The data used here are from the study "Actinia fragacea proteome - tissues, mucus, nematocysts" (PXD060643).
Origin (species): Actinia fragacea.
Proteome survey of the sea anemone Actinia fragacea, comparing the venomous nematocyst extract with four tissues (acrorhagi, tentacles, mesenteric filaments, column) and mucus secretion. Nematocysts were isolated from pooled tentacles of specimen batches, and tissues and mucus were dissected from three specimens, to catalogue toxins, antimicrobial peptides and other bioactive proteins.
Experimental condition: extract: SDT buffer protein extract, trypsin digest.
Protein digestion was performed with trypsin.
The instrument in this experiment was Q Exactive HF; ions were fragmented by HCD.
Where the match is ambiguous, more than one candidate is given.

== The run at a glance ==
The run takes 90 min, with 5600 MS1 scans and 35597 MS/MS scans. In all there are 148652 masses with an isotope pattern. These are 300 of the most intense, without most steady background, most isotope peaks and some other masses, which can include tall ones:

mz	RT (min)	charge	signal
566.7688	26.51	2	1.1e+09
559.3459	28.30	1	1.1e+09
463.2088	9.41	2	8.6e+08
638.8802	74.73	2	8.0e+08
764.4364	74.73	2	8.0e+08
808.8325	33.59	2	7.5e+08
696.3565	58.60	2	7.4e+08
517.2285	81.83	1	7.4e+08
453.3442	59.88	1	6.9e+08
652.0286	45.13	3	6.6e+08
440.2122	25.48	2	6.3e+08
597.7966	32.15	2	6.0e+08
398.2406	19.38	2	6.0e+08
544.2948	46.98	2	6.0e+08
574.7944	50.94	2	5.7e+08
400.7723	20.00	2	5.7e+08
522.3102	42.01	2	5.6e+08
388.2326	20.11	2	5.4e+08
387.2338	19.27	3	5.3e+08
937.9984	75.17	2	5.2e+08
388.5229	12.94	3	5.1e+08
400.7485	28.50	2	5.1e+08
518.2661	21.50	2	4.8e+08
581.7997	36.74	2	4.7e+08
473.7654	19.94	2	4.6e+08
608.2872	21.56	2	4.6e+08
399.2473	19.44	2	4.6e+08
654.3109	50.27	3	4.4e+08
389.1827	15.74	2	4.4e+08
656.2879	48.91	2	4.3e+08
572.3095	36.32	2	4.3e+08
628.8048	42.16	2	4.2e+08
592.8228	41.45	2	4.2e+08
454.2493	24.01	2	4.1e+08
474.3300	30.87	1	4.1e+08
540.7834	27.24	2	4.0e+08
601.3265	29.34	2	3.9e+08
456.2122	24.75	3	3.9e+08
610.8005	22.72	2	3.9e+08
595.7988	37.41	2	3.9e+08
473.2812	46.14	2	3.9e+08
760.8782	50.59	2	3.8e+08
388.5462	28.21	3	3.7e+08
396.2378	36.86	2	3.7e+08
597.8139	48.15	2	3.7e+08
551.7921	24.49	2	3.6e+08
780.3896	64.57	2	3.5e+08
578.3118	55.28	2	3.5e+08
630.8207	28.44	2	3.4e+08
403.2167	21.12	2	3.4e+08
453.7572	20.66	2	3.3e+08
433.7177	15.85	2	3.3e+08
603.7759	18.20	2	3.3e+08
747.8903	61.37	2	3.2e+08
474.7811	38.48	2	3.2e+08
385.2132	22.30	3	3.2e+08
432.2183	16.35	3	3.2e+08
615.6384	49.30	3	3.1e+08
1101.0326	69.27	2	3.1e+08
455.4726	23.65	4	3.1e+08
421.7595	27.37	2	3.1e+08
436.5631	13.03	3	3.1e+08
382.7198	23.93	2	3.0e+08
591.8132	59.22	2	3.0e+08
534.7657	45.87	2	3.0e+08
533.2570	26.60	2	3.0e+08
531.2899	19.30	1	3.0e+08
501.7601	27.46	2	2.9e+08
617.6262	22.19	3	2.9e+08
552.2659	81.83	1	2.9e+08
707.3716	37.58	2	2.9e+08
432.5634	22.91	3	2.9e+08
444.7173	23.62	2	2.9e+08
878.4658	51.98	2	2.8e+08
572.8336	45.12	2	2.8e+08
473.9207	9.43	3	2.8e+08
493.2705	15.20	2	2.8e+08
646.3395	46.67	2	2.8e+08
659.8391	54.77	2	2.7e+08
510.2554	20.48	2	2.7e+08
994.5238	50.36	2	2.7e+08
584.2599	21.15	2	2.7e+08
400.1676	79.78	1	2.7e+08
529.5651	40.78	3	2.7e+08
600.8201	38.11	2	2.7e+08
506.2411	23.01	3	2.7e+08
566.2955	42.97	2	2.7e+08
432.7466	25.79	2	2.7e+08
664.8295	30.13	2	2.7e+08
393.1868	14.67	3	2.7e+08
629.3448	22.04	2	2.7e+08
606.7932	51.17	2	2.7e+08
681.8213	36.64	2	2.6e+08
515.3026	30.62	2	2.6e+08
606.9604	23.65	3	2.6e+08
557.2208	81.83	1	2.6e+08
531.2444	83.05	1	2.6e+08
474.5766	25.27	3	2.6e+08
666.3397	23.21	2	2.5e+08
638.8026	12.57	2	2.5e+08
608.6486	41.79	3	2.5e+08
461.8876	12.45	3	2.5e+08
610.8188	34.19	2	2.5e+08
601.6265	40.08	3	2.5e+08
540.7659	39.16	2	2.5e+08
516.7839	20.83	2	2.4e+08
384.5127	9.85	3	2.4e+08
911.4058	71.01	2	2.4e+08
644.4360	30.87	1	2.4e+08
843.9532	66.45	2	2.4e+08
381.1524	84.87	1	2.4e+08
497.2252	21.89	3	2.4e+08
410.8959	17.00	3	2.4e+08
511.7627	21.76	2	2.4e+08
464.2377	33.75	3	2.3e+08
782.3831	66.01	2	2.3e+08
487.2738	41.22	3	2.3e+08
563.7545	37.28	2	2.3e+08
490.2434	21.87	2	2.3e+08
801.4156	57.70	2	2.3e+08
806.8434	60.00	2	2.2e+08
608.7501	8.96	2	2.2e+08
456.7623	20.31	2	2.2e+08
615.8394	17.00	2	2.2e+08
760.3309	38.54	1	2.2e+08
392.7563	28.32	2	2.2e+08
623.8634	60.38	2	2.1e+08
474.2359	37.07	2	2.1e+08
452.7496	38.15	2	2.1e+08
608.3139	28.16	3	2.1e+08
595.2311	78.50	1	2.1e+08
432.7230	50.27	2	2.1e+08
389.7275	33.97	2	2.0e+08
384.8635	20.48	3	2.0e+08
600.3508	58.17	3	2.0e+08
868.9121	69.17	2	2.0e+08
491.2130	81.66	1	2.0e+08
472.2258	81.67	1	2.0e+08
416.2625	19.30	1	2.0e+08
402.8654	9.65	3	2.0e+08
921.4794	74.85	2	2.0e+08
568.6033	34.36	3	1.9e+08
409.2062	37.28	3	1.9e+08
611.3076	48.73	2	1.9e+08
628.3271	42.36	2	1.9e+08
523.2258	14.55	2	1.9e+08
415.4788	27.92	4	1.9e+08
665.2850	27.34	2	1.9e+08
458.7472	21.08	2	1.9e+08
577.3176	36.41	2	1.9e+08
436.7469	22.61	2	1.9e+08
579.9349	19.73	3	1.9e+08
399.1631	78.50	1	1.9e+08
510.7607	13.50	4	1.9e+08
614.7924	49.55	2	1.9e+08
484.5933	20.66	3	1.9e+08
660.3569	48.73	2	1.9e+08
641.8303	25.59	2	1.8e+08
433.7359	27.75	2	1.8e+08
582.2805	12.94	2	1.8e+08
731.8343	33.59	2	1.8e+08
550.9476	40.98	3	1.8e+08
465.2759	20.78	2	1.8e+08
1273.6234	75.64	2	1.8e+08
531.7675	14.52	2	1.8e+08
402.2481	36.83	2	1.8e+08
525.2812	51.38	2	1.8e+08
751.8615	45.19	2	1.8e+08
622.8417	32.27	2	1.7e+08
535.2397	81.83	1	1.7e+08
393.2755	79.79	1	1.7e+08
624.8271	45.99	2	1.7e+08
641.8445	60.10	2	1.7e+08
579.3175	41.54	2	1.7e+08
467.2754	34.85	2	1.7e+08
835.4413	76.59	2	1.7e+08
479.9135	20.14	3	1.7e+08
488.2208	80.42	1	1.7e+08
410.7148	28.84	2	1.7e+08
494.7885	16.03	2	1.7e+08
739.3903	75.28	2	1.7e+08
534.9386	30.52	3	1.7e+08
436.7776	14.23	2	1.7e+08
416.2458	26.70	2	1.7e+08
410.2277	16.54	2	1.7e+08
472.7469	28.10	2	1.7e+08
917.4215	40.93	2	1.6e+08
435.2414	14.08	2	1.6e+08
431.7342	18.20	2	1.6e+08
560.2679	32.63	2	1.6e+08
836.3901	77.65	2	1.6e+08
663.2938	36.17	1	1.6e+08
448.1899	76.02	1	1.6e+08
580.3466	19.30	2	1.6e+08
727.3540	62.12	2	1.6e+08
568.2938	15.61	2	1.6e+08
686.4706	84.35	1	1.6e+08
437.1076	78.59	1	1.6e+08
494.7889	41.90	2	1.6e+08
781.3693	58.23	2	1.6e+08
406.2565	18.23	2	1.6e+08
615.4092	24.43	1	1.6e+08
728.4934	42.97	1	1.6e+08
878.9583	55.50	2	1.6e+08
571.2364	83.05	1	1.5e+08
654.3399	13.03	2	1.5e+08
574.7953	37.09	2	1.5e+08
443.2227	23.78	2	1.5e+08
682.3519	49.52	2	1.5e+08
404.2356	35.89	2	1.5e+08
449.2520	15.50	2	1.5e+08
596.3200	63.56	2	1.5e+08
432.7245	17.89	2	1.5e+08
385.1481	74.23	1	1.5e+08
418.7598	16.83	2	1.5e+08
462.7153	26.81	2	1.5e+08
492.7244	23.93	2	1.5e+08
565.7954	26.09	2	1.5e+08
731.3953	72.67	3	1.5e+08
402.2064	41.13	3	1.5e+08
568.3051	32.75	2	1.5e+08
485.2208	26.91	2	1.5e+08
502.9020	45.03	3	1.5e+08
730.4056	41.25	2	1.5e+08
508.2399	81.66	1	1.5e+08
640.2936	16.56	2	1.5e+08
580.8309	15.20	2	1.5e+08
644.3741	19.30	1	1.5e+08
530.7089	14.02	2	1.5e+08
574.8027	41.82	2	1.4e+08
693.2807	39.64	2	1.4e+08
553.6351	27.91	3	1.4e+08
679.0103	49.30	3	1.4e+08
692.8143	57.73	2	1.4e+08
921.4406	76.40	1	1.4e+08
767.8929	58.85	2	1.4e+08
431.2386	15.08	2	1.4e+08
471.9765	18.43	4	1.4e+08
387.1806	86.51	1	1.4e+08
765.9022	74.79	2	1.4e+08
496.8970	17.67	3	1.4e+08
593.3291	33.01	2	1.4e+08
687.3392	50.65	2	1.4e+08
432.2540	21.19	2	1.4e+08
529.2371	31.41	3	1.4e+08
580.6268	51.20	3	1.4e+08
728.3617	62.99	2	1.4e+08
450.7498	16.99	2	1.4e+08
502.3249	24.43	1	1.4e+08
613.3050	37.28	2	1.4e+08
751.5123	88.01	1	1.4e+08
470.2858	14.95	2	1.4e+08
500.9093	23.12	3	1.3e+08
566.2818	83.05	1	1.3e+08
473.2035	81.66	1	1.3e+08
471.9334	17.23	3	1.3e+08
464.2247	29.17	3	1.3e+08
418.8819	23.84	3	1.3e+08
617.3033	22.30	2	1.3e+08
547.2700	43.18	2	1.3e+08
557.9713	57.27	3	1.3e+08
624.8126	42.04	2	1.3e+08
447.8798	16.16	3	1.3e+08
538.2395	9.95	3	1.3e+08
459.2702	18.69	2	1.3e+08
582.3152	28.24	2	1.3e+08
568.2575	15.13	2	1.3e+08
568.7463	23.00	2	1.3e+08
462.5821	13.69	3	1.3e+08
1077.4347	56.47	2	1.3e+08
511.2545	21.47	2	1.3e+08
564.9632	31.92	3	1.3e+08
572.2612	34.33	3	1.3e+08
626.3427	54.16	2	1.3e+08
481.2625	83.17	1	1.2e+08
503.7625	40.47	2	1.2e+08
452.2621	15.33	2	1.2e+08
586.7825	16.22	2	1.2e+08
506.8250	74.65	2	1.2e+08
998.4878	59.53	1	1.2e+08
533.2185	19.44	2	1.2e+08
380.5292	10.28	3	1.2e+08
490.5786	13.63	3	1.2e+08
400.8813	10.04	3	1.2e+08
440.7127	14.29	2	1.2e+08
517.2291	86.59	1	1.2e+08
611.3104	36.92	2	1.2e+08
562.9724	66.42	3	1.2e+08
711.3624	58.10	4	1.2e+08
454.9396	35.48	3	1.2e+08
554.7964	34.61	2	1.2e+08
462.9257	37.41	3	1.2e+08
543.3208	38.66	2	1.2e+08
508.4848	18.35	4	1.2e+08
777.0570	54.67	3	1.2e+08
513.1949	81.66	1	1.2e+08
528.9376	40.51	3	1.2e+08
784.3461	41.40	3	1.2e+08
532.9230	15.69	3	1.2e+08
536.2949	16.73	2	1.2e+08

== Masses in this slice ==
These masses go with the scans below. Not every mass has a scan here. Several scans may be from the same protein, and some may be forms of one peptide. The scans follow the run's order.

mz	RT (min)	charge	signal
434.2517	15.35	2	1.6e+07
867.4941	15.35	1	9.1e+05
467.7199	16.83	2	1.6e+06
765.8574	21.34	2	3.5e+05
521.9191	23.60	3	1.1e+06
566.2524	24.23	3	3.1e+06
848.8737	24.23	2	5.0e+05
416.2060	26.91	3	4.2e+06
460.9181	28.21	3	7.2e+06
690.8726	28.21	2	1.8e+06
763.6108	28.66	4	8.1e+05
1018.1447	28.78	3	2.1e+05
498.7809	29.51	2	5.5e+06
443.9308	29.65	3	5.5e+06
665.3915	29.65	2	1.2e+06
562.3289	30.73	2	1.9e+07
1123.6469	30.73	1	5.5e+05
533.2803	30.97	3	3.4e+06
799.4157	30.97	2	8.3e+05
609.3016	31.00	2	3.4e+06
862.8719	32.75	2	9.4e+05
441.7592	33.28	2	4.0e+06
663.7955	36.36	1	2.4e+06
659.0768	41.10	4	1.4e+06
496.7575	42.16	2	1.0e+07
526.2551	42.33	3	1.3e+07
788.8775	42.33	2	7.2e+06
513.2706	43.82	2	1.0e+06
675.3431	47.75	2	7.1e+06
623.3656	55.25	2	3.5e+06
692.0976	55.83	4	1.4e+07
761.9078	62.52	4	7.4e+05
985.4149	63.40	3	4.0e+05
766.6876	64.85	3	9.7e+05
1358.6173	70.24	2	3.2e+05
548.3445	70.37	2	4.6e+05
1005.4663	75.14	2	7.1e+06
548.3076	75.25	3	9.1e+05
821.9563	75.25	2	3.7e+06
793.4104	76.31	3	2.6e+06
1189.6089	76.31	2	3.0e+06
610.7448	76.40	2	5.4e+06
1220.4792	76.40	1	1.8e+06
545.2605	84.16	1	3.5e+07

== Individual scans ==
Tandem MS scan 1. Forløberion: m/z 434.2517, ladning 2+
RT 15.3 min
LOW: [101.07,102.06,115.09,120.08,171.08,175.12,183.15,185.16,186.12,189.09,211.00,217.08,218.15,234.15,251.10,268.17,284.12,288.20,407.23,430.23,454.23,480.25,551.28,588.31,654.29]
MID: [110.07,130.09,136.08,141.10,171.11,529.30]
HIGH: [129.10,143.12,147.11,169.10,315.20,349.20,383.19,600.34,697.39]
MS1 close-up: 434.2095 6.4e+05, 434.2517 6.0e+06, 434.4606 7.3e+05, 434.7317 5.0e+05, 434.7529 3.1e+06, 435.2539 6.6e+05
Ranked matches:
1. VAPAVDPAK | 99%
Fragment annotation: 315.20 y3 | 349.20 y7²⁺ | 383.19 internal-PAVD | 697.39 y7 | 600.34 y6 | 129.10 y1-H2O | 169.10 internal-AP | 143.12 a2 | 147.11 y1 | 141.10 internal-AP-CO | 171.11 b2 | 529.30 y5 | 130.09 y1-NH3 | 430.23 y4 | 218.15 y2 | 551.28 internal-PAVDPA | 268.17 b3 | 284.12 internal-DPA | 480.25 internal-PAVDP

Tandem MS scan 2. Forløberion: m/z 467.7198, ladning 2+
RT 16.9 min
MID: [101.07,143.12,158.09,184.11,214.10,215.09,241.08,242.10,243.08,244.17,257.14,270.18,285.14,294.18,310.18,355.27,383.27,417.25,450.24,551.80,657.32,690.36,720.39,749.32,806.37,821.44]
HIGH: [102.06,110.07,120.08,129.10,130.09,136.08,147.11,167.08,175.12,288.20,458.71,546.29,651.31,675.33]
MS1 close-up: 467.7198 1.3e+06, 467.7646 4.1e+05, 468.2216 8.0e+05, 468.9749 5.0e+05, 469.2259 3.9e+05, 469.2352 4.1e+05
Ranked matches:
1. QMEEELR | 98%
Fragment annotation: 458.71 p-H2O²⁺ | 675.33 y5 | 288.20 y2 | 175.12 y1 | 546.29 y4 | 102.06 imm(E) | 657.32 y5-H2O | 417.25 y3 | 806.37 y6 | 158.09 y1-NH3 | 101.07 a1 | 242.10 b2-H2O | 243.08 b2-NH3

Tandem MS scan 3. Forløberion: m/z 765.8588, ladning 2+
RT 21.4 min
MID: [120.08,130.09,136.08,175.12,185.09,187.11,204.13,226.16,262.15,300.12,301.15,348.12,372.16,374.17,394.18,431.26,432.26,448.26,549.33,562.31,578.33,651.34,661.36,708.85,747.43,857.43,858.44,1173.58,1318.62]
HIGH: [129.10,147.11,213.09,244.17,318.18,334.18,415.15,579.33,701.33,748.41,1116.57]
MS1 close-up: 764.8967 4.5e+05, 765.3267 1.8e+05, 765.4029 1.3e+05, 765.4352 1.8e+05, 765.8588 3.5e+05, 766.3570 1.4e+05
Ranked matches:
1. PDSDPTAADAEWKK | 85%
Fragment annotation: 129.10 y1-H2O | 1116.57 y10 | 415.15 b4 | 147.11 y1 | 213.09 b2 | 185.09 a2 | 130.09 y1-NH3 | 1318.62 y12 | 300.12 b3 | 661.36 y5

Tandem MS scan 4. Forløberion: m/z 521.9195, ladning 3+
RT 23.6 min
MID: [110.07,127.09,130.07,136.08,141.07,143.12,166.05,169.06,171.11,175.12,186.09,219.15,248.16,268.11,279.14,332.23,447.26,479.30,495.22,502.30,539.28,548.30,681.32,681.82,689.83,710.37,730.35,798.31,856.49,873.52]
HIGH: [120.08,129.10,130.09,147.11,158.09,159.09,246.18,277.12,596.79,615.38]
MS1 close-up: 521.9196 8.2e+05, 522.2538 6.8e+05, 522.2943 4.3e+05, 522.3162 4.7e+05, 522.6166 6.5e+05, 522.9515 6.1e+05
Ranked matches:
1. NAWDSEGRGEITTK | 90%
Fragment annotation: 129.10 y1-H2O | 147.11 y1 | 158.09 a2 | 159.09 imm(W) | 596.79 y11²⁺ | 130.09 y1-NH3 | 539.28 y10²⁺ | 689.83 y12²⁺ | 186.09 b2 | 248.16 y2 | 681.82 y12-NH3²⁺+i | 169.06 b2-NH3 | 681.32 y12-NH3²⁺

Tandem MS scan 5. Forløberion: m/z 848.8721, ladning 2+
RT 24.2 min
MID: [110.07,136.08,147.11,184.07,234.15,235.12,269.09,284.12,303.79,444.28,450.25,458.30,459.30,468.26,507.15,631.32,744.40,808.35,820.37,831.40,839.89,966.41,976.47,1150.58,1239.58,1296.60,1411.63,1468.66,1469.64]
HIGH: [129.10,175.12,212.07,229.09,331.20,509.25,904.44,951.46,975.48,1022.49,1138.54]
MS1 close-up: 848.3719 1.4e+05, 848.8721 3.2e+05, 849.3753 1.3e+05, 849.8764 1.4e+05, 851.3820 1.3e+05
Ranked matches:
1. NNGDGTYAC(+71.04)VYHPSK | 75%
Fragment annotation: 331.20 y3 | 1138.54 y9 | 229.09 b2 | 904.44 y7 | 212.07 b2-NH3 | 129.10 y1-H2O | 1296.60 y11 | 1468.66 y13 | 468.26 y4 | 136.08 imm(Y) | 110.07 imm(H) | 631.32 y5 | 450.25 y4-H2O | 1411.63 y12 | 147.11 y1 | 234.15 y2 | 1239.58 y10 | 235.12 internal-HP | 269.09 b3-NH3

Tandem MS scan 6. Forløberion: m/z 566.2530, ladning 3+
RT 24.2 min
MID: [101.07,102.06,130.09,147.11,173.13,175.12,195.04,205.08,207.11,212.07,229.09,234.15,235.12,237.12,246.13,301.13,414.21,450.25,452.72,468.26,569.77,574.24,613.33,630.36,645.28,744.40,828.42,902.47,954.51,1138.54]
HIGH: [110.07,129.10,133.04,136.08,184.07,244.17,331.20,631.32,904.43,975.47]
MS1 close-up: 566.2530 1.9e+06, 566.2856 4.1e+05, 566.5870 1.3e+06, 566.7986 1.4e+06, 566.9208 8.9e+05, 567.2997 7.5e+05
Ranked matches:
1. NNGDGTYAC(+71.04)VYHPSK | 75%
Fragment annotation: 331.20 y3 | 136.08 imm(Y) | 129.10 y1-H2O | 904.43 y7 | 110.07 imm(H) | 975.47 y8 | 631.32 y5 | 147.11 y1 | 212.07 b2-NH3 | 468.26 y4 | 229.09 b2 | 234.15 y2 | 235.12 internal-HP | 450.25 y4-H2O | 1138.54 y9 | 574.24 internal-C(+71.04)VYH | 452.72 y7²⁺ | 130.09 y1-NH3 | 301.13 internal-YH | 569.77 y9²⁺

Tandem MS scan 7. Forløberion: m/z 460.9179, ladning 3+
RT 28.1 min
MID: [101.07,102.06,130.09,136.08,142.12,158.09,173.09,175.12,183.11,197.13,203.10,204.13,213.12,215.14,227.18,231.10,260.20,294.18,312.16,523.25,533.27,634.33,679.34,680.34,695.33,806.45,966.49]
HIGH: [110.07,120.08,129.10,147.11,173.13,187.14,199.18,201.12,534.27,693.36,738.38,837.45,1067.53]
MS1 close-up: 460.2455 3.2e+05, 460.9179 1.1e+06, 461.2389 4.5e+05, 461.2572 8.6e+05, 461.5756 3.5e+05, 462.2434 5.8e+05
Ranked matches:
1. ITVTEVSKDNFK | 99%
Fragment annotation: 120.08 imm(F) | 129.10 y1-H2O | 147.11 y1 | 534.27 y9²⁺ | 738.38 y6 | 1067.53 y9 | 187.14 a2 | 837.45 y7 | 130.09 y1-NH3 | 215.14 b2 | 102.06 imm(E) | 634.33 y11²⁺ | 966.49 y8 | 197.13 b2-H2O | 294.18 y2 | 523.25 y4

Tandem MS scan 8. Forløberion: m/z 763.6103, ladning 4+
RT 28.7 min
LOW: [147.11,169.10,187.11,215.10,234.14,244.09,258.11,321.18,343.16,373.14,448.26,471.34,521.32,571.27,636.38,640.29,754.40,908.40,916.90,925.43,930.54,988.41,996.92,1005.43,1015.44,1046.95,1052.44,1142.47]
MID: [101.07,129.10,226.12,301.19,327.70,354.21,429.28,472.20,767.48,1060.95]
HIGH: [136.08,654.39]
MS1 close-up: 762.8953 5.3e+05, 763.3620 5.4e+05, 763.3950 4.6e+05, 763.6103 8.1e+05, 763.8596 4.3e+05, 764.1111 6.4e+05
Ranked matches:
1. VDQEVSVKDNDDHTYSC(+57.02)QYLPQKPGK via the M+1 peak | 90%
Fragment annotation: 654.39 y6 | 136.08 imm(Y) | 226.12 internal-PQ | 301.19 y3 | 354.21 internal-PQK | 1060.95 b18²⁺ | 327.70 y6²⁺ | 101.07 imm(Q) | 129.10 y1-H2O | 472.20 b4 | 767.48 y7 | 429.28 y4 | 215.10 b2 | 147.11 y1 | 187.11 a2 | 343.16 b3 | 1142.47 b19²⁺ | 996.92 b17²⁺ | 571.27 b5 | 373.14 internal-DQE | 930.54 y8 | 908.40 b16-NH3²⁺ | 1052.44 b18-NH3²⁺ | 258.11 internal-QE | 916.90 b16²⁺ | 244.09 internal-DQ | 640.29 b6-H2O

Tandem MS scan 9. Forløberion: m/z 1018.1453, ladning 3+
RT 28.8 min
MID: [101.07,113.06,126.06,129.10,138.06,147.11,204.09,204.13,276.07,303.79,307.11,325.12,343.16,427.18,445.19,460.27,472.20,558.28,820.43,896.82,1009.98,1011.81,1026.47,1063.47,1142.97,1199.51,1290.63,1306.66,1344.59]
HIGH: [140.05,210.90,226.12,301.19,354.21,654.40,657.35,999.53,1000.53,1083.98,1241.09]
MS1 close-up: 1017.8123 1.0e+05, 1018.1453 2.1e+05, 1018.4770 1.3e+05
Ranked matches:
1. VDQEVSVKDNDDHTYSC(+57.02)Q(+0.98)YLPQKPGK via the M+1 peak | 85%
2. VDQEVSVKDN(+0.98)DDHTYSC(+57.02)QYLPQKPGK via the M+1 peak | 5%
Fragment annotation (best match): 301.19 y3 | 354.21 internal-PQK | 654.40 y6 | 1241.09 y21²⁺ | 1083.98 y18²⁺ | 472.20 b4 | 129.10 y1-H2O | 101.07 imm(Q) | 204.13 y2 | 147.11 y1 | 1306.66 y11 | 1344.59 b12 | 1026.47 y17²⁺ | 1011.81 p-H2O³⁺ | 1290.63 y22²⁺ | 1199.51 b20²⁺ | 343.16 b3 | 1142.97 b19²⁺

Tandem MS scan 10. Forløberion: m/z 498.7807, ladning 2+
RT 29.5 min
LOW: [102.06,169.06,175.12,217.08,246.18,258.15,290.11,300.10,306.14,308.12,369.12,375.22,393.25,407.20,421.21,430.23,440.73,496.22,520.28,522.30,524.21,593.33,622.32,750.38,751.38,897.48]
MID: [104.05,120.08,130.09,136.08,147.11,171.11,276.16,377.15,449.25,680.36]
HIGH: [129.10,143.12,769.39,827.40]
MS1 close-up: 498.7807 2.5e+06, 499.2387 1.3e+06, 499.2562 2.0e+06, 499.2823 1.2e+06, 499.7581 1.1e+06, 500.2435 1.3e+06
Ranked matches:
1. VKFNDFVK | 99%
Fragment annotation: 129.10 y1-H2O | 769.39 y6 | 147.11 y1 | 377.15 internal-FND | 449.25 y7²⁺ | 120.08 imm(F) | 130.09 y1-NH3 | 751.38 b6 | 393.25 y3 | 897.48 y7 | 524.21 internal-FNDF | 622.32 y5 | 440.73 y7-NH3²⁺ | 246.18 y2

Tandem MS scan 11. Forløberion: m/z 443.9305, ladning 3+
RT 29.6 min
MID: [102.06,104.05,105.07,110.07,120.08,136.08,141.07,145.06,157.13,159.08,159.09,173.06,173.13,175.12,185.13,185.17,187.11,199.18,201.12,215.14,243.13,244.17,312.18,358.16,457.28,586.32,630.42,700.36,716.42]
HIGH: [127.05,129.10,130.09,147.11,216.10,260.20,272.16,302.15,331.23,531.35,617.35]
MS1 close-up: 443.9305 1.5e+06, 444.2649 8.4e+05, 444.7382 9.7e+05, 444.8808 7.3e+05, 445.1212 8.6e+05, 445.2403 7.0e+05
Ranked matches:
1. SQKIENVSIALK | 99%
Fragment annotation: 129.10 y1-H2O | 531.35 y5 | 147.11 y1 | 260.20 y2 | 331.23 y3 | 272.16 internal-SIA | 130.09 y1-NH3 | 216.10 b2 | 700.36 b6 | 102.06 imm(E) | 586.32 b5 | 457.28 b4 | 630.42 y6

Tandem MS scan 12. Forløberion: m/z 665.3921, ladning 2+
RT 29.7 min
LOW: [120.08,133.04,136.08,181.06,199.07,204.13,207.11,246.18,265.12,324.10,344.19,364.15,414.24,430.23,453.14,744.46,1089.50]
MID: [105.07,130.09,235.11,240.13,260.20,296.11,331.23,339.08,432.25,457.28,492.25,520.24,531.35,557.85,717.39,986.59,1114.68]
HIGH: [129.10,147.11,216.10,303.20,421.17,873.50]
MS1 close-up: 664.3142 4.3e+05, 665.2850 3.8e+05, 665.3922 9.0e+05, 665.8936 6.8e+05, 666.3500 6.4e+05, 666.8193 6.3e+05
Same neutral mass as scan 11, at another charge and at about the same time. Shared peaks include that scan's b2, b4, y1, y2, y3 and y5.
Ranked matches:
1. SQKIENVSIALK | 99%
Fragment annotation: 129.10 y1-H2O | 147.11 y1 | 216.10 b2 | 873.50 y8 | 986.59 y9 | 557.85 y10²⁺ | 260.20 y2 | 1114.68 y10 | 130.09 y1-NH3 | 457.28 b4 | 331.23 y3 | 531.35 y5 | 744.46 y7 | 344.19 b3 | 199.07 b2-NH3 | 414.24 internal-NVSI

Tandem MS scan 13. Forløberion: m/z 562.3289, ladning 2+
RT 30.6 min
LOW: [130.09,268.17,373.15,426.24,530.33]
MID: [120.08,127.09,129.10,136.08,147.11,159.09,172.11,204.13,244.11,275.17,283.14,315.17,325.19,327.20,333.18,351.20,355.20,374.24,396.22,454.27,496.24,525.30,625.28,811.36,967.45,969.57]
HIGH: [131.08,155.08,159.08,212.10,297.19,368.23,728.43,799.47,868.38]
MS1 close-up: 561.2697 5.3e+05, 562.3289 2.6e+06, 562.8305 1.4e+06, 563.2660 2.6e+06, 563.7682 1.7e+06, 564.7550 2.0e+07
Ranked matches:
1. GPGLAPTGVVAGK | 99%
Fragment annotation: 728.43 y8 | 297.19 a4 | 212.10 b3 | 799.47 y9 | 368.23 a5 | 159.08 internal-TG | 155.08 b2 | 131.08 internal-TG-CO | 127.09 a2 | 204.13 y2 | 129.10 y1-H2O | 374.24 y4 | 355.20 internal-PTGV | 525.30 y12-NH3²⁺ | 396.22 b5 | 275.17 y3 | 454.27 internal-PTGVV | 147.11 y1 | 325.19 b4 | 969.57 y11 | 327.20 internal-GVVA | 530.33 y6 | 268.17 internal-PGL | 130.09 y1-NH3

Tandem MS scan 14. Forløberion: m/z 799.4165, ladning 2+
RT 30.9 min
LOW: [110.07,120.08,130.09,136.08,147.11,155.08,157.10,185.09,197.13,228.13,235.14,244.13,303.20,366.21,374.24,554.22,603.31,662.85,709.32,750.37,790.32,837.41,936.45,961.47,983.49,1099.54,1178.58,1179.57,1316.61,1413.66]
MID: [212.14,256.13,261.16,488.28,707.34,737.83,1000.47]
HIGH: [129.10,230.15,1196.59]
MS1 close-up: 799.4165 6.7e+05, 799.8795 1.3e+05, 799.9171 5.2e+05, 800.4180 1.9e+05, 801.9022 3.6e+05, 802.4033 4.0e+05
Ranked matches:
1. ATTKPVYSFDNLNK | 99%
Fragment annotation: 129.10 y1-H2O | 1196.59 y10 | 230.15 internal-TK | 212.14 internal-TK-H2O | 256.13 b3-H2O | 1000.47 y8 | 261.16 y2 | 488.28 y4 | 374.24 y3 | 1179.57 y10-NH3 | 147.11 y1 | 837.41 y7 | 136.08 imm(Y) | 662.85 y11²⁺ | 709.32 internal-PVYSFD | 197.13 internal-PV | 244.13 y2-NH3 | 603.31 y5 | 155.08 b2-H2O | 1099.54 y9 | 750.37 y6 | 228.13 internal-NL | 130.09 y1-NH3 | 1178.58 y10-H2O | 120.08 imm(F)

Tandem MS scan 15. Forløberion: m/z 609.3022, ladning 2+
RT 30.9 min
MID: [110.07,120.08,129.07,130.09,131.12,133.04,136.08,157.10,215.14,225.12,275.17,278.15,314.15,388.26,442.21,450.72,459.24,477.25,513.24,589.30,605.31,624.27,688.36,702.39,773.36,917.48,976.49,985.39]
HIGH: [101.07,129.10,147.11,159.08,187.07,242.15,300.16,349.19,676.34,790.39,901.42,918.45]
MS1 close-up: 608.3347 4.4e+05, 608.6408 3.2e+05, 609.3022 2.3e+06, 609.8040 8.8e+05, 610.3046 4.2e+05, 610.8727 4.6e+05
Ranked matches:
1. DALQNAQQAMK | 99%
Fragment annotation: 790.39 y7 | 187.07 b2 | 159.08 a2 | 147.11 y1 | 901.42 y8-NH3 | 242.15 internal-LQ | 101.07 imm(Q) | 676.34 y6 | 918.45 y8 | 129.10 y1-H2O | 300.16 b3 | 349.19 y3 | 477.25 y4 | 130.09 y1-NH3 | 278.15 y2 | 605.31 y5 | 459.24 y4-H2O | 442.21 internal-QNAQ | 773.36 y7-NH3 | 314.15 internal-QNA

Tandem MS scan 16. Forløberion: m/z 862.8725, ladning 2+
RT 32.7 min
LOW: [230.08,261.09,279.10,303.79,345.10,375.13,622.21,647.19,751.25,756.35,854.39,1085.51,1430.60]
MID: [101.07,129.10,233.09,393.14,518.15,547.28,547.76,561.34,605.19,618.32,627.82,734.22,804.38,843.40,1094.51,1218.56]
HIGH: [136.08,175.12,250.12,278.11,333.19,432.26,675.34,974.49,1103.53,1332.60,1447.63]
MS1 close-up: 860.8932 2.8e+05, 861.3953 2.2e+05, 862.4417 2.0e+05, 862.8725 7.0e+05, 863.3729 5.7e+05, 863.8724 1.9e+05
Ranked matches:
1. NYDNDELGEGADVSAR | 99%
Fragment annotation: 250.12 a2 | 974.49 y10 | 675.34 y7 | 1447.63 y14 | 432.26 y4 | 278.11 b2 | 136.08 imm(Y) | 1103.53 y11 | 175.12 y1 | 1332.60 y13 | 333.19 y3 | 804.38 y8 | 1218.56 y12 | 547.28 y5 | 393.14 b3 | 734.22 b6-NH3 | 605.19 b5-NH3 | 843.40 y9-H2O | 618.32 y6 | 751.25 b6 | 622.21 b5 | 1085.51 y11-H2O | 1430.60 y14-NH3 | 261.09 b2-NH3 | 230.08 internal-DN | 345.10 internal-DND | 279.10 internal-YD | 375.13 b3-H2O

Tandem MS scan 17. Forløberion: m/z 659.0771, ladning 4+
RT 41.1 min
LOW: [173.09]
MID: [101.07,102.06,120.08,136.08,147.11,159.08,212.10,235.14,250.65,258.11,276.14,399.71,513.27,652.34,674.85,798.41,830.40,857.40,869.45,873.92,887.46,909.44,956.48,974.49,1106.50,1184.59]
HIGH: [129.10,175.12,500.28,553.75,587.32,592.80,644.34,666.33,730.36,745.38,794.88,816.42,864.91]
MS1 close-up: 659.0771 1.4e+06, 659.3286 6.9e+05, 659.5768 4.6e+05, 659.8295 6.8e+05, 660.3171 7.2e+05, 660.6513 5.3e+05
Ranked matches: unknown

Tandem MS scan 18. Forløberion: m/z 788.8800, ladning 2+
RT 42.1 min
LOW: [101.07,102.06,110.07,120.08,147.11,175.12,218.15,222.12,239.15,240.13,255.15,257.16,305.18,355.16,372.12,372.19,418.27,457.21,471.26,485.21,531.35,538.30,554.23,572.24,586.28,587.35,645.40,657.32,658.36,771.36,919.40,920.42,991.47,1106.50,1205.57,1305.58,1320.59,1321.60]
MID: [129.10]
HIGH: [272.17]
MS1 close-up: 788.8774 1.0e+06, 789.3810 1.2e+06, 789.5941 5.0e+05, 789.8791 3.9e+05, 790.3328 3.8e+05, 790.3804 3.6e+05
Ranked matches:
1. KQDVDAMMSLADPR | 99%
Fragment annotation: 272.17 y2 | 1305.58 b12 | 175.12 y1 | 240.13 b2-NH3 | 586.28 b5 | 239.15 b2-H2O | 1321.60 y12+i | 991.47 y9 | 1106.50 y10 | 1320.59 y12 | 255.15 y2-NH3 | 372.19 b3 | 471.26 b4 | 257.16 b2 | 101.07 imm(Q) | 1205.57 y11 | 355.16 b3-NH3 | 919.40 b8 | 657.32 b6

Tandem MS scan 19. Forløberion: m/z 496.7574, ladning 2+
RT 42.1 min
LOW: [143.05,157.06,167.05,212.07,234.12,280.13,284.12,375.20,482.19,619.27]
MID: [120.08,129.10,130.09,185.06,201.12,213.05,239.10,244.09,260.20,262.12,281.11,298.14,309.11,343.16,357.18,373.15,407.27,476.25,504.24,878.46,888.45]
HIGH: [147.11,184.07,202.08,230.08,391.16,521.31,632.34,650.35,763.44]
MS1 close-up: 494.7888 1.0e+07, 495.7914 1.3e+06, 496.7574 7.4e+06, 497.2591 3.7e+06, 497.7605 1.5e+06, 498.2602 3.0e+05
Ranked matches:
1. NDIENFIK | 99%
Fragment annotation: 650.35 y5 | 230.08 b2 | 147.11 y1 | 763.44 y6 | 202.08 a2 | 521.31 y4 | 391.16 internal-ENF | 632.34 y5-H2O | 130.09 y1-NH3 | 120.08 imm(F) | 260.20 y2 | 878.46 y7 | 407.27 y3 | 129.10 y1-H2O | 244.09 internal-EN | 357.18 internal-IEN | 504.24 internal-IENF | 262.12 internal-NF | 343.16 b3 | 373.15 internal-ENF-H2O | 213.05 b2-NH3 | 212.07 b2-H2O | 375.20 internal-NFI | 234.12 internal-NF-CO

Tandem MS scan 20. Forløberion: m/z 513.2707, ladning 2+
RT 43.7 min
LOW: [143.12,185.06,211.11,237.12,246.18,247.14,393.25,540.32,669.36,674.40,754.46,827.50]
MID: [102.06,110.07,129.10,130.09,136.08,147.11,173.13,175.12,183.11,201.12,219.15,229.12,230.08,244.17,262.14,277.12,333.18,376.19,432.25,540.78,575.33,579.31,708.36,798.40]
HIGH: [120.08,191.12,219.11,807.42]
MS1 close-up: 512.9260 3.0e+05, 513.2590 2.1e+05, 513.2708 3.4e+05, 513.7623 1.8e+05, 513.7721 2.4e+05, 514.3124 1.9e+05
Ranked matches:
1. AFEVGEFVK | 85%
Fragment annotation: 120.08 imm(F) | 191.12 a2 | 807.42 y7 | 219.11 b2 | 201.12 internal-EV-CO | 129.10 y1-H2O | 147.11 y1 | 579.31 y5 | 229.12 internal-EV | 376.19 internal-FEV | 219.15 internal-FV-CO | 102.06 imm(E) | 130.09 y1-NH3 | 277.12 internal-FE | 246.18 y2 | 393.25 y3 | 211.11 internal-EV-H2O | 247.14 internal-FV

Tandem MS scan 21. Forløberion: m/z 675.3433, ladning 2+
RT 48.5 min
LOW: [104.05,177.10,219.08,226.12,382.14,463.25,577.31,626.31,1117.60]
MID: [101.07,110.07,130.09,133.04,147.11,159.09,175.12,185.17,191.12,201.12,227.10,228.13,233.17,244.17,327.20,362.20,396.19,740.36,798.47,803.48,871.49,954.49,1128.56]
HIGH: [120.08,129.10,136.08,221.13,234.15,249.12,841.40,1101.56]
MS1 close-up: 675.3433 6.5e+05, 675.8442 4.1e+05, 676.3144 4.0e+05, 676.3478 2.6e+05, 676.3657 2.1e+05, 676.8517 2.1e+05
Ranked matches:
1. TFFITNYTSQK | 99%
Fragment annotation: 221.13 a2 | 120.08 imm(F) | 249.12 b2 | 129.10 y1-H2O | 841.40 y7 | 1101.56 y9 | 136.08 imm(Y) | 147.11 y1 | 954.49 y8 | 396.19 b3 | 101.07 imm(Q) | 740.36 y6 | 130.09 y1-NH3 | 362.20 y3 | 626.31 y5 | 463.25 y4

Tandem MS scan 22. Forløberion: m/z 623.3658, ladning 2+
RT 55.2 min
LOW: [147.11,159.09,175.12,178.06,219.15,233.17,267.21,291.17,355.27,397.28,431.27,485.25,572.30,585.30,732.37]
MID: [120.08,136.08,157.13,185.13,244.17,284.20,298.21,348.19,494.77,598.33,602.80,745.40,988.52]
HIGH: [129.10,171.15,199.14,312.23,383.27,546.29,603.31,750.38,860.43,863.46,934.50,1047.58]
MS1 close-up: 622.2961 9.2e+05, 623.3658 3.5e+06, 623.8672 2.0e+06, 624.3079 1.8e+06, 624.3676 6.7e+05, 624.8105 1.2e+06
Ranked matches:
1. VVIALFGPTGSGK | 99%
Fragment annotation: 603.31 y7 | 199.14 b2 | 750.38 y8 | 171.15 a2 | 934.50 y10 | 863.46 y9 | 1047.58 y11 | 312.23 b3 | 546.29 y6 | 129.10 y1-H2O | 383.27 b4 | 185.13 internal-IA | 284.20 internal-VIA | 120.08 imm(F) | 348.19 y4 | 298.21 internal-IAL | 157.13 internal-IA-CO | 397.28 internal-VIAL | 585.30 y7-H2O | 147.11 y1 | 355.27 a4 | 732.37 y8-H2O | 291.17 y3

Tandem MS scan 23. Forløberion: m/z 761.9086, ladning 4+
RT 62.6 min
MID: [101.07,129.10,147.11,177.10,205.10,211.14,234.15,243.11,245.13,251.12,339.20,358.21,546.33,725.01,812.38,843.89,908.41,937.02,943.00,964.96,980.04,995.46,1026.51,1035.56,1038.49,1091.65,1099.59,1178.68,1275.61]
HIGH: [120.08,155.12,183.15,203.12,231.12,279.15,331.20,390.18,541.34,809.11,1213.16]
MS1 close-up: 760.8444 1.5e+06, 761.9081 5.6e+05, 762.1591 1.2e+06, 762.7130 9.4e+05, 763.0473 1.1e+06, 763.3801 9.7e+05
Ranked matches:
1. VMFGGQPIQQSPFHVNVSPPKIDPIPSK | 90%
Fragment annotation: 331.20 y3 | 203.12 a2 | 120.08 imm(F) | 541.34 y5 | 231.12 b2 | 183.15 internal-PI-CO | 1213.16 y22²⁺ | 390.18 internal-FGGQ | 809.11 y22³⁺ | 211.14 internal-PI | 1091.65 y10 | 101.07 imm(Q) | 205.10 internal-FG | 129.10 y1-H2O | 177.10 internal-FG-CO | 245.13 internal-PF | 147.11 y1 | 339.20 internal-QPI | 243.11 internal-GGQ | 1035.56 y19-NH3²⁺ | 1178.68 y11 | 1099.59 y20-NH3²⁺ | 980.04 y18²⁺ | 546.33 y10²⁺ | 234.15 y2

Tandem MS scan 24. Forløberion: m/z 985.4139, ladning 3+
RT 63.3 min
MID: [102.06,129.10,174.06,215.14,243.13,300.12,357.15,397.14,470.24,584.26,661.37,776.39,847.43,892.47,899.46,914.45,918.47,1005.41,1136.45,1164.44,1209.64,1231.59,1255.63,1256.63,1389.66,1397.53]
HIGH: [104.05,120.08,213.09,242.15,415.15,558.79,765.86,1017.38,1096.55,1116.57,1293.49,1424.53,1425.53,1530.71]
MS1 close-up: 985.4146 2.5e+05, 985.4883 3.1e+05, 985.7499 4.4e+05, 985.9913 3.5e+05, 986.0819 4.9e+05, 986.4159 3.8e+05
Ranked matches:
1. (+42.01)-MDPNRMDDFEMPDSDPTAADAEWKK | 90%
Fragment annotation: 1116.57 y10 | 1293.49 b10 | 415.15 internal-PDSD | 1425.53 b11+i | 1424.53 b11 | 104.05 imm(M) | 1017.38 b8 | 120.08 imm(F) | 1530.71 y14 | 765.86 y14²⁺ | 558.79 y10²⁺ | 213.09 internal-DP | 847.43 y7 | 1164.44 b9 | 918.47 y8 | 102.06 imm(E) | 661.37 y5 | 129.10 y1-H2O | 174.06 b1 | 776.39 y6 | 1136.45 a9 | 300.12 internal-PDS | 1231.59 y11

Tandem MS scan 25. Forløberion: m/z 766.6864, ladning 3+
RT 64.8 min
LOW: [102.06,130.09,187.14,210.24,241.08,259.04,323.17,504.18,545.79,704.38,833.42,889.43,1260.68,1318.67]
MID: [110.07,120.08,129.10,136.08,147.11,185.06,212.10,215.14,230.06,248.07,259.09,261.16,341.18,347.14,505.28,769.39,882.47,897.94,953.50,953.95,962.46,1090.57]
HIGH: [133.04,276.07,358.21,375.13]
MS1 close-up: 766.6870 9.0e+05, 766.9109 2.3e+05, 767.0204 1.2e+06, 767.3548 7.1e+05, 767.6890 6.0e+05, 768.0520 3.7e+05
Ranked matches: no peptide assigned

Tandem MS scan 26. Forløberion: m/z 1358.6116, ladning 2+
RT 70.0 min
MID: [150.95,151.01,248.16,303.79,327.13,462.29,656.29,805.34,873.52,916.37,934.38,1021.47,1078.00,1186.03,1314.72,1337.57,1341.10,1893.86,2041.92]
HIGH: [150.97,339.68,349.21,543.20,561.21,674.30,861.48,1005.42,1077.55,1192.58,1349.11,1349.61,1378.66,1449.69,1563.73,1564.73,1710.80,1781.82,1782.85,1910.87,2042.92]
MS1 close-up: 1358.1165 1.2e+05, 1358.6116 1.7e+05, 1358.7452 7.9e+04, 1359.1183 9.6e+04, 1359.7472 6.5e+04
Ranked matches:
1. AGSESEIMEAFNAWDSEGRGEITTK via the M+1 peak | 99%
Fragment annotation: 1349.61 p-NH3²⁺ | 1077.55 y10 | 1192.58 y11 | 561.21 b6 | 1564.73 y14+i | 1378.66 y12 | 543.20 b6-H2O | 349.21 y3 | 2042.92 y18+i | 674.30 b7 | 1563.73 y14 | 861.48 y8 | 1710.80 y15 | 1910.87 y17 | 1449.69 y13 | 1781.82 y16 | 1349.11 p-H2O²⁺ | 1005.42 b10 | 2041.92 y18 | 656.29 b7-H2O | 1021.47 y18²⁺ | 805.34 b8 | 934.38 b9 | 462.29 y4 | 1337.57 b13 | 1186.03 y21²⁺ | 1078.00 y19²⁺ | 248.16 y2 | 1893.86 y17-NH3 | 916.37 b9-H2O | 327.13 b4-H2O

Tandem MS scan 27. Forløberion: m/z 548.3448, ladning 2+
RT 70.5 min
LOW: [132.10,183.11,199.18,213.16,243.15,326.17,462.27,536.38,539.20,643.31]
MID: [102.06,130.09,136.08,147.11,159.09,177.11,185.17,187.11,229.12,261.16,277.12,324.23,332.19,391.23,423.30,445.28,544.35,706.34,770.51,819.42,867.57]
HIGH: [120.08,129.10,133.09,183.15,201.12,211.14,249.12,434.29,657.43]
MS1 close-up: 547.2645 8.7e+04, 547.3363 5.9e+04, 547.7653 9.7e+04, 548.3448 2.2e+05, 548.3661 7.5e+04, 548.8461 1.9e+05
Ranked matches:
1. DLPLLVLANK | 99%
Fragment annotation: 201.12 a2 | 657.43 y6 | 183.15 internal-LP-CO | 434.29 y8²⁺ | 211.14 internal-LP | 129.10 y1-H2O | 445.28 y4 | 867.57 y8 | 770.51 y7 | 544.35 y5 | 324.23 internal-LPL | 147.11 y1 | 423.30 internal-PLLV | 229.12 b2 | 332.19 y3 | 261.16 y2 | 185.17 internal-LV-CO | 130.09 y1-NH3 | 326.17 b3 | 213.16 internal-LV | 243.15 y2-H2O | 536.38 internal-PLLVL

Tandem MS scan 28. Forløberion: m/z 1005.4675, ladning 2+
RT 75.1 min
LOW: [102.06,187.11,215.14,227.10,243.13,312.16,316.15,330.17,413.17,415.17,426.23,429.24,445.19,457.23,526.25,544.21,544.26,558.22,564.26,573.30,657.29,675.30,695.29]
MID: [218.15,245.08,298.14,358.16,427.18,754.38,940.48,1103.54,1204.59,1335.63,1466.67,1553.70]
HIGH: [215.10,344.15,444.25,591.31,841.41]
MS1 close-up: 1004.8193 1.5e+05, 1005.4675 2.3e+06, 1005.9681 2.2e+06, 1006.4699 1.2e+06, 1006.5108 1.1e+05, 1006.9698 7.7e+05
Ranked matches:
1. VDELSMMTYVSYFPEAK | 99%
Fragment annotation: 444.25 y4 | 344.15 b3 | 215.10 b2 | 591.31 y5 | 841.41 y7 | 1204.59 y10 | 245.08 internal-DE | 940.48 y8 | 218.15 y2 | 1335.63 y11 | 1103.54 y9 | 1553.70 y13 | 358.16 internal-DEL | 298.14 internal-PEA | 754.38 y6 | 1466.67 y12 | 187.11 a2 | 227.10 internal-PE | 457.23 b4 | 316.15 a3 | 526.25 b5-H2O | 544.26 b5 | 657.29 b6-H2O | 102.06 imm(E) | 426.23 y4-H2O | 675.30 b6 | 445.19 internal-DELS | 243.13 internal-EL | 215.14 internal-EL-CO | 573.30 y5-H2O | 429.24 a4 | 330.17 y3-NH3

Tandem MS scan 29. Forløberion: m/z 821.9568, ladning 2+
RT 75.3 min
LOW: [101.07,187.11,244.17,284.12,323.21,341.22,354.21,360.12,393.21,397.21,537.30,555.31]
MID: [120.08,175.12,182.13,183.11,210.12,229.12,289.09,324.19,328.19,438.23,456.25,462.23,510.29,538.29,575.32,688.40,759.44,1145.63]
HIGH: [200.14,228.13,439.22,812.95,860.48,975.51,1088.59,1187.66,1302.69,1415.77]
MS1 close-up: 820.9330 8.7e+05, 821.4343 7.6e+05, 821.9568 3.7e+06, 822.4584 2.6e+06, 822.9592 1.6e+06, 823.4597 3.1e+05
Ranked matches:
1. QVLDVLDTALLSAER | 99%
Fragment annotation: 1088.59 y10 | 975.51 y9 | 1415.77 y13 | 200.14 a2 | 1302.69 y12 | 860.48 y8 | 228.13 b2 | 439.22 b4-NH3 | 1187.66 y11 | 812.95 p-H2O²⁺ | 438.23 b4-H2O | 462.23 y4 | 759.44 y7 | 688.40 y6 | 229.12 internal-LD | 210.12 b2-H2O | 575.32 y5 | 456.25 b4 | 324.19 b3-NH3 | 328.19 internal-VLD | 175.12 y1 | 538.29 b5-NH3 | 323.21 b3-H2O | 341.22 b3 | 555.31 b5 | 537.30 b5-H2O | 101.07 a1

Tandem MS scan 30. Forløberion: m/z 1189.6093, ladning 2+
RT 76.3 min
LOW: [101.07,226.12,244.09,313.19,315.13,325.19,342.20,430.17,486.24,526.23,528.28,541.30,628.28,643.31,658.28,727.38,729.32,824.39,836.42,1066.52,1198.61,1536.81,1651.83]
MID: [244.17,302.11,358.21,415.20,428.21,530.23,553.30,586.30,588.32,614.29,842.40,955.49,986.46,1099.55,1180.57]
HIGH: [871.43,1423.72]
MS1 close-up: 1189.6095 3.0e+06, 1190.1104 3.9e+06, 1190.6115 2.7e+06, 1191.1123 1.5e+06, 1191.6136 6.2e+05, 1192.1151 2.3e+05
Ranked matches:
1. LAQDWLDIPQVLDPADMVNPK | 99%
Fragment annotation: 1423.72 y13 | 871.43 y8 | 842.40 b7 | 415.20 internal-DWL | 614.29 b5 | 553.30 internal-PQVLD | 428.21 b4 | 588.32 y5 | 358.21 y3 | 302.11 internal-DW | 986.46 y9 | 1099.55 y10 | 586.30 a5 | 530.23 internal-DWLD | 244.17 y2 | 955.49 b8 | 727.38 b6 | 244.09 internal-QD | 1651.83 y15 | 315.13 internal-AQD | 628.28 internal-PADMVN | 101.07 imm(Q) | 313.19 b3 | 528.28 internal-WLDI | 1536.81 y14 | 1198.61 y11 | 342.20 internal-LDI | 824.39 b7-H2O | 430.17 internal-QDW | 325.19 internal-PQV | 226.12 internal-PQ

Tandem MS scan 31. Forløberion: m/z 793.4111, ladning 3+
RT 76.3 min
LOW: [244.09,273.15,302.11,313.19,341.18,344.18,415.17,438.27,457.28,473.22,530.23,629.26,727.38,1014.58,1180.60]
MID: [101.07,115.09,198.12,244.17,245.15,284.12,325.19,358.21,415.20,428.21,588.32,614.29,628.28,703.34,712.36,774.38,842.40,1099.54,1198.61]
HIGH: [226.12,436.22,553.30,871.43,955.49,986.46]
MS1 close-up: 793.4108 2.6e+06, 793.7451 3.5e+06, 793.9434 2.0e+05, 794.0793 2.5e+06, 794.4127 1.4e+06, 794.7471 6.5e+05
The same neutral mass as scan 30, in a different charge state and at about the same time. Shared peaks include scan 30's b8, y2, y3, y5, y8, y9, y10 and y11.
Ranked matches:
1. LAQDWLDIPQVLDPADMVNPK | 99%
Fragment annotation: 871.43 y8 | 226.12 internal-PQ | 986.46 y9 | 436.22 y8²⁺ | 553.30 internal-PQVLD | 955.49 b8 | 325.19 internal-PQV | 244.17 y2 | 1099.54 y10 | 358.21 y3 | 842.40 b7 | 703.34 y6 | 415.20 internal-DWL | 1198.61 y11 | 101.07 imm(Q) | 588.32 y5 | 284.12 internal-DPA | 628.28 internal-PADMVN | 774.38 y7 | 614.29 b5 | 712.36 y13²⁺ | 198.12 internal-PQ-CO | 428.21 b4 | 302.11 internal-DW | 341.18 y3-NH3 | 727.38 b6 | 313.19 b3 | 457.28 y4 | 415.17 internal-PADM | 438.27 internal-IPQV | 1180.60 b10 | 244.09 internal-QD

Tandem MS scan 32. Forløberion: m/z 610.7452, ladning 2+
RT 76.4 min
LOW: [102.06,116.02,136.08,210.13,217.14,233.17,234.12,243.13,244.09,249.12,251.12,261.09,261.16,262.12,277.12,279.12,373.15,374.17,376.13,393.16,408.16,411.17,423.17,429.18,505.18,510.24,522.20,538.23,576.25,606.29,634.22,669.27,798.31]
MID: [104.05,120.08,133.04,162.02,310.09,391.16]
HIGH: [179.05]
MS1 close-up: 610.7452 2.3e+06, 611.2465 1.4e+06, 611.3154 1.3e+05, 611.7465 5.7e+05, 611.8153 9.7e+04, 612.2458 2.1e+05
Ranked matches:
1. FENFMELMC(+57.02) | 99%
Fragment annotation: 179.05 y1 | 310.09 y2 | 133.04 imm(C(cam)) | 104.05 imm(M) | 120.08 imm(F) | 391.16 b3 | 277.12 b2 | 374.17 internal-MEL | 261.09 internal-ME | 538.23 b4 | 408.16 internal-FME | 262.12 internal-NF | 249.12 a2 | 522.20 internal-ENFM | 510.24 a4 | 234.12 internal-NF-CO | 393.16 internal-NFM | 373.15 b3-H2O | 279.12 internal-FM | 243.13 internal-EL | 669.27 b5 | 251.12 internal-FM-CO | 244.09 internal-EN | 798.31 b6 | 102.06 imm(E) | 423.17 y3

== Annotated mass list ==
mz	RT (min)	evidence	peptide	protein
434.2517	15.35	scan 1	VAPAVDPAK	Filamin-A-like (A0A6P8IWE9)
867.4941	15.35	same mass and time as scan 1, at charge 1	VAPAVDPAK	Filamin-A-like (A0A6P8IWE9)
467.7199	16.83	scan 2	QMEEELR	Uncharacterized protein LOC116293369 (A0A6P8HJT9)
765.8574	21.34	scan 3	PDSDPTAADAEWKK	Filamin-A-like (A0A6P8IWE9)
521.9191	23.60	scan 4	NAWDSEGRGEITTK	Calmodulin-like protein 12 (A0A6P8IVY0)
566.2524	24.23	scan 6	NNGDGTYAC(+71.04)VYHPSK (uncertain)	Filamin-A-like (A0A6P8IWE9), if the peptide is right
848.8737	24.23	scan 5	NNGDGTYAC(+71.04)VYHPSK (uncertain)	Filamin-A-like (A0A6P8IWE9), if the peptide is right
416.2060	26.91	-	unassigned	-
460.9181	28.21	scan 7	ITVTEVSKDNFK	Filamin-A-like (A0A6P8IWE9)
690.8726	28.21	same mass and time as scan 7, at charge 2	ITVTEVSKDNFK	Filamin-A-like (A0A6P8IWE9)
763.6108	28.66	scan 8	VDQEVSVKDNDDHTYSC(+57.02)QYLPQKPGK via the M+1 peak	Filamin-A-like (A0A6P8IWE9)
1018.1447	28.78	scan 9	VDQEVSVKDNDDHTYSC(+57.02)Q(+0.98)YLPQKPGK via the M+1 peak	Filamin-A-like (A0A6P8IWE9)
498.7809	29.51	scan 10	VKFNDFVK	Calmodulin-like protein 12 (A0A6P8IVY0)
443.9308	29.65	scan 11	SQKIENVSIALK	Filamin-A-like (A0A6P8IWE9)
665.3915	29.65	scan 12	SQKIENVSIALK	Filamin-A-like (A0A6P8IWE9)
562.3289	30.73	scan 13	GPGLAPTGVVAGK	Filamin-A-like (A0A6P8IWE9)
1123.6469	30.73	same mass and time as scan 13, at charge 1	GPGLAPTGVVAGK	Filamin-A-like (A0A6P8IWE9)
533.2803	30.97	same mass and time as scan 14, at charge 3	ATTKPVYSFDNLNK	ATP synthase subunit gamma (A0A6P8IB12)
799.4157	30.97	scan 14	ATTKPVYSFDNLNK	ATP synthase subunit gamma (A0A6P8IB12)
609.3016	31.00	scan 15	DALQNAQQAMK	Filamin-A-like (A0A6P8IWE9)
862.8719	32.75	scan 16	NYDNDELGEGADVSAR	Uncharacterized protein LOC116293369 (A0A6P8HJT9)
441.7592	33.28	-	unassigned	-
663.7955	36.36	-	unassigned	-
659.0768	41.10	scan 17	unassigned	-
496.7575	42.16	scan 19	NDIENFIK	Calmodulin-like protein 12 (A0A6P8IVY0)
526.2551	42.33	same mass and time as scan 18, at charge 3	KQDVDAMMSLADPR	Calmodulin-like protein 12 (A0A6P8IVY0)
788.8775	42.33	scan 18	KQDVDAMMSLADPR	Calmodulin-like protein 12 (A0A6P8IVY0)
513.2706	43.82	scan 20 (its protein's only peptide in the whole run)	AFEVGEFVK	Structural maintenance of chromosomes protein 5 (A0A6P8I6U2) (rests on one peptide)
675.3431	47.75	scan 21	TFFITNYTSQK	Uncharacterized protein LOC116293369 (A0A6P8HJT9)
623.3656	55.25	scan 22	VVIALFGPTGSGK	Uncharacterized protein LOC116293369 (A0A6P8HJT9)
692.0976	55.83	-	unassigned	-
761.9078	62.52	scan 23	VMFGGQPIQQSPFHVNVSPPKIDPIPSK	Filamin-A-like (A0A6P8IWE9)
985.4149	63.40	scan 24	(+42.01)-MDPNRMDDFEMPDSDPTAADAEWKK	Filamin-A-like (A0A6P8IWE9)
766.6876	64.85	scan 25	unassigned	-
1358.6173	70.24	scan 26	AGSESEIMEAFNAWDSEGRGEITTK via the M+1 peak	Calmodulin-like protein 12 (A0A6P8IVY0)
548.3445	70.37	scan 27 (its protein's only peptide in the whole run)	DLPLLVLANK	ADP-ribosylation factor-like protein 15 (A0A6P8HZP5) (rests on one peptide)
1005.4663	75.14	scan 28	VDELSMMTYVSYFPEAK	Filamin-A-like (A0A6P8IWE9)
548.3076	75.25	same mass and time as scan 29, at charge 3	QVLDVLDTALLSAER	Uncharacterized protein LOC116293369 (A0A6P8HJT9)
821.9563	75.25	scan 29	QVLDVLDTALLSAER	Uncharacterized protein LOC116293369 (A0A6P8HJT9)
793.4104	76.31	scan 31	LAQDWLDIPQVLDPADMVNPK	Filamin-A-like (A0A6P8IWE9)
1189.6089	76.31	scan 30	LAQDWLDIPQVLDPADMVNPK	Filamin-A-like (A0A6P8IWE9)
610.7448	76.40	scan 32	FENFMELMC(+57.02)	Calmodulin-like protein 12 (A0A6P8IVY0)
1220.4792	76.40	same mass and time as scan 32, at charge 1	FENFMELMC(+57.02)	Calmodulin-like protein 12 (A0A6P8IVY0)
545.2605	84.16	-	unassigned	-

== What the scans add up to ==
- Scans 1, 3, 7, 8, 9, 11, 12, 13, 15, 23, 24, 28, 30 and 31: 11 peptides of Filamin-A-like (LOC116305872, A0A6P8IWE9, Actinia tenebrosa). These scans cover residues 1-25, 82-93, 204-252, 311-336, 370-382, 439-466, 554-562 and 990-1001 of its 2923 residues. Scans 5 and 6 may belong here too.
- Scans 2, 16, 21, 22 and 29: 5 peptides of Uncharacterized protein LOC116293369 (LOC116293369, A0A6P8HJT9, Actinia tenebrosa). These scans cover residues 35-41, 127-139, 216-231, 311-321 and 331-345 of its 436 residues.
- Scans 4, 10, 18, 19, 26 and 32: 6 peptides of Calmodulin-like protein 12 (LOC116305655, A0A6P8IVY0, Actinia tenebrosa). These scans cover residues 123-130, 247-255, 260-284, 299-312 and 317-324 of its 327 residues.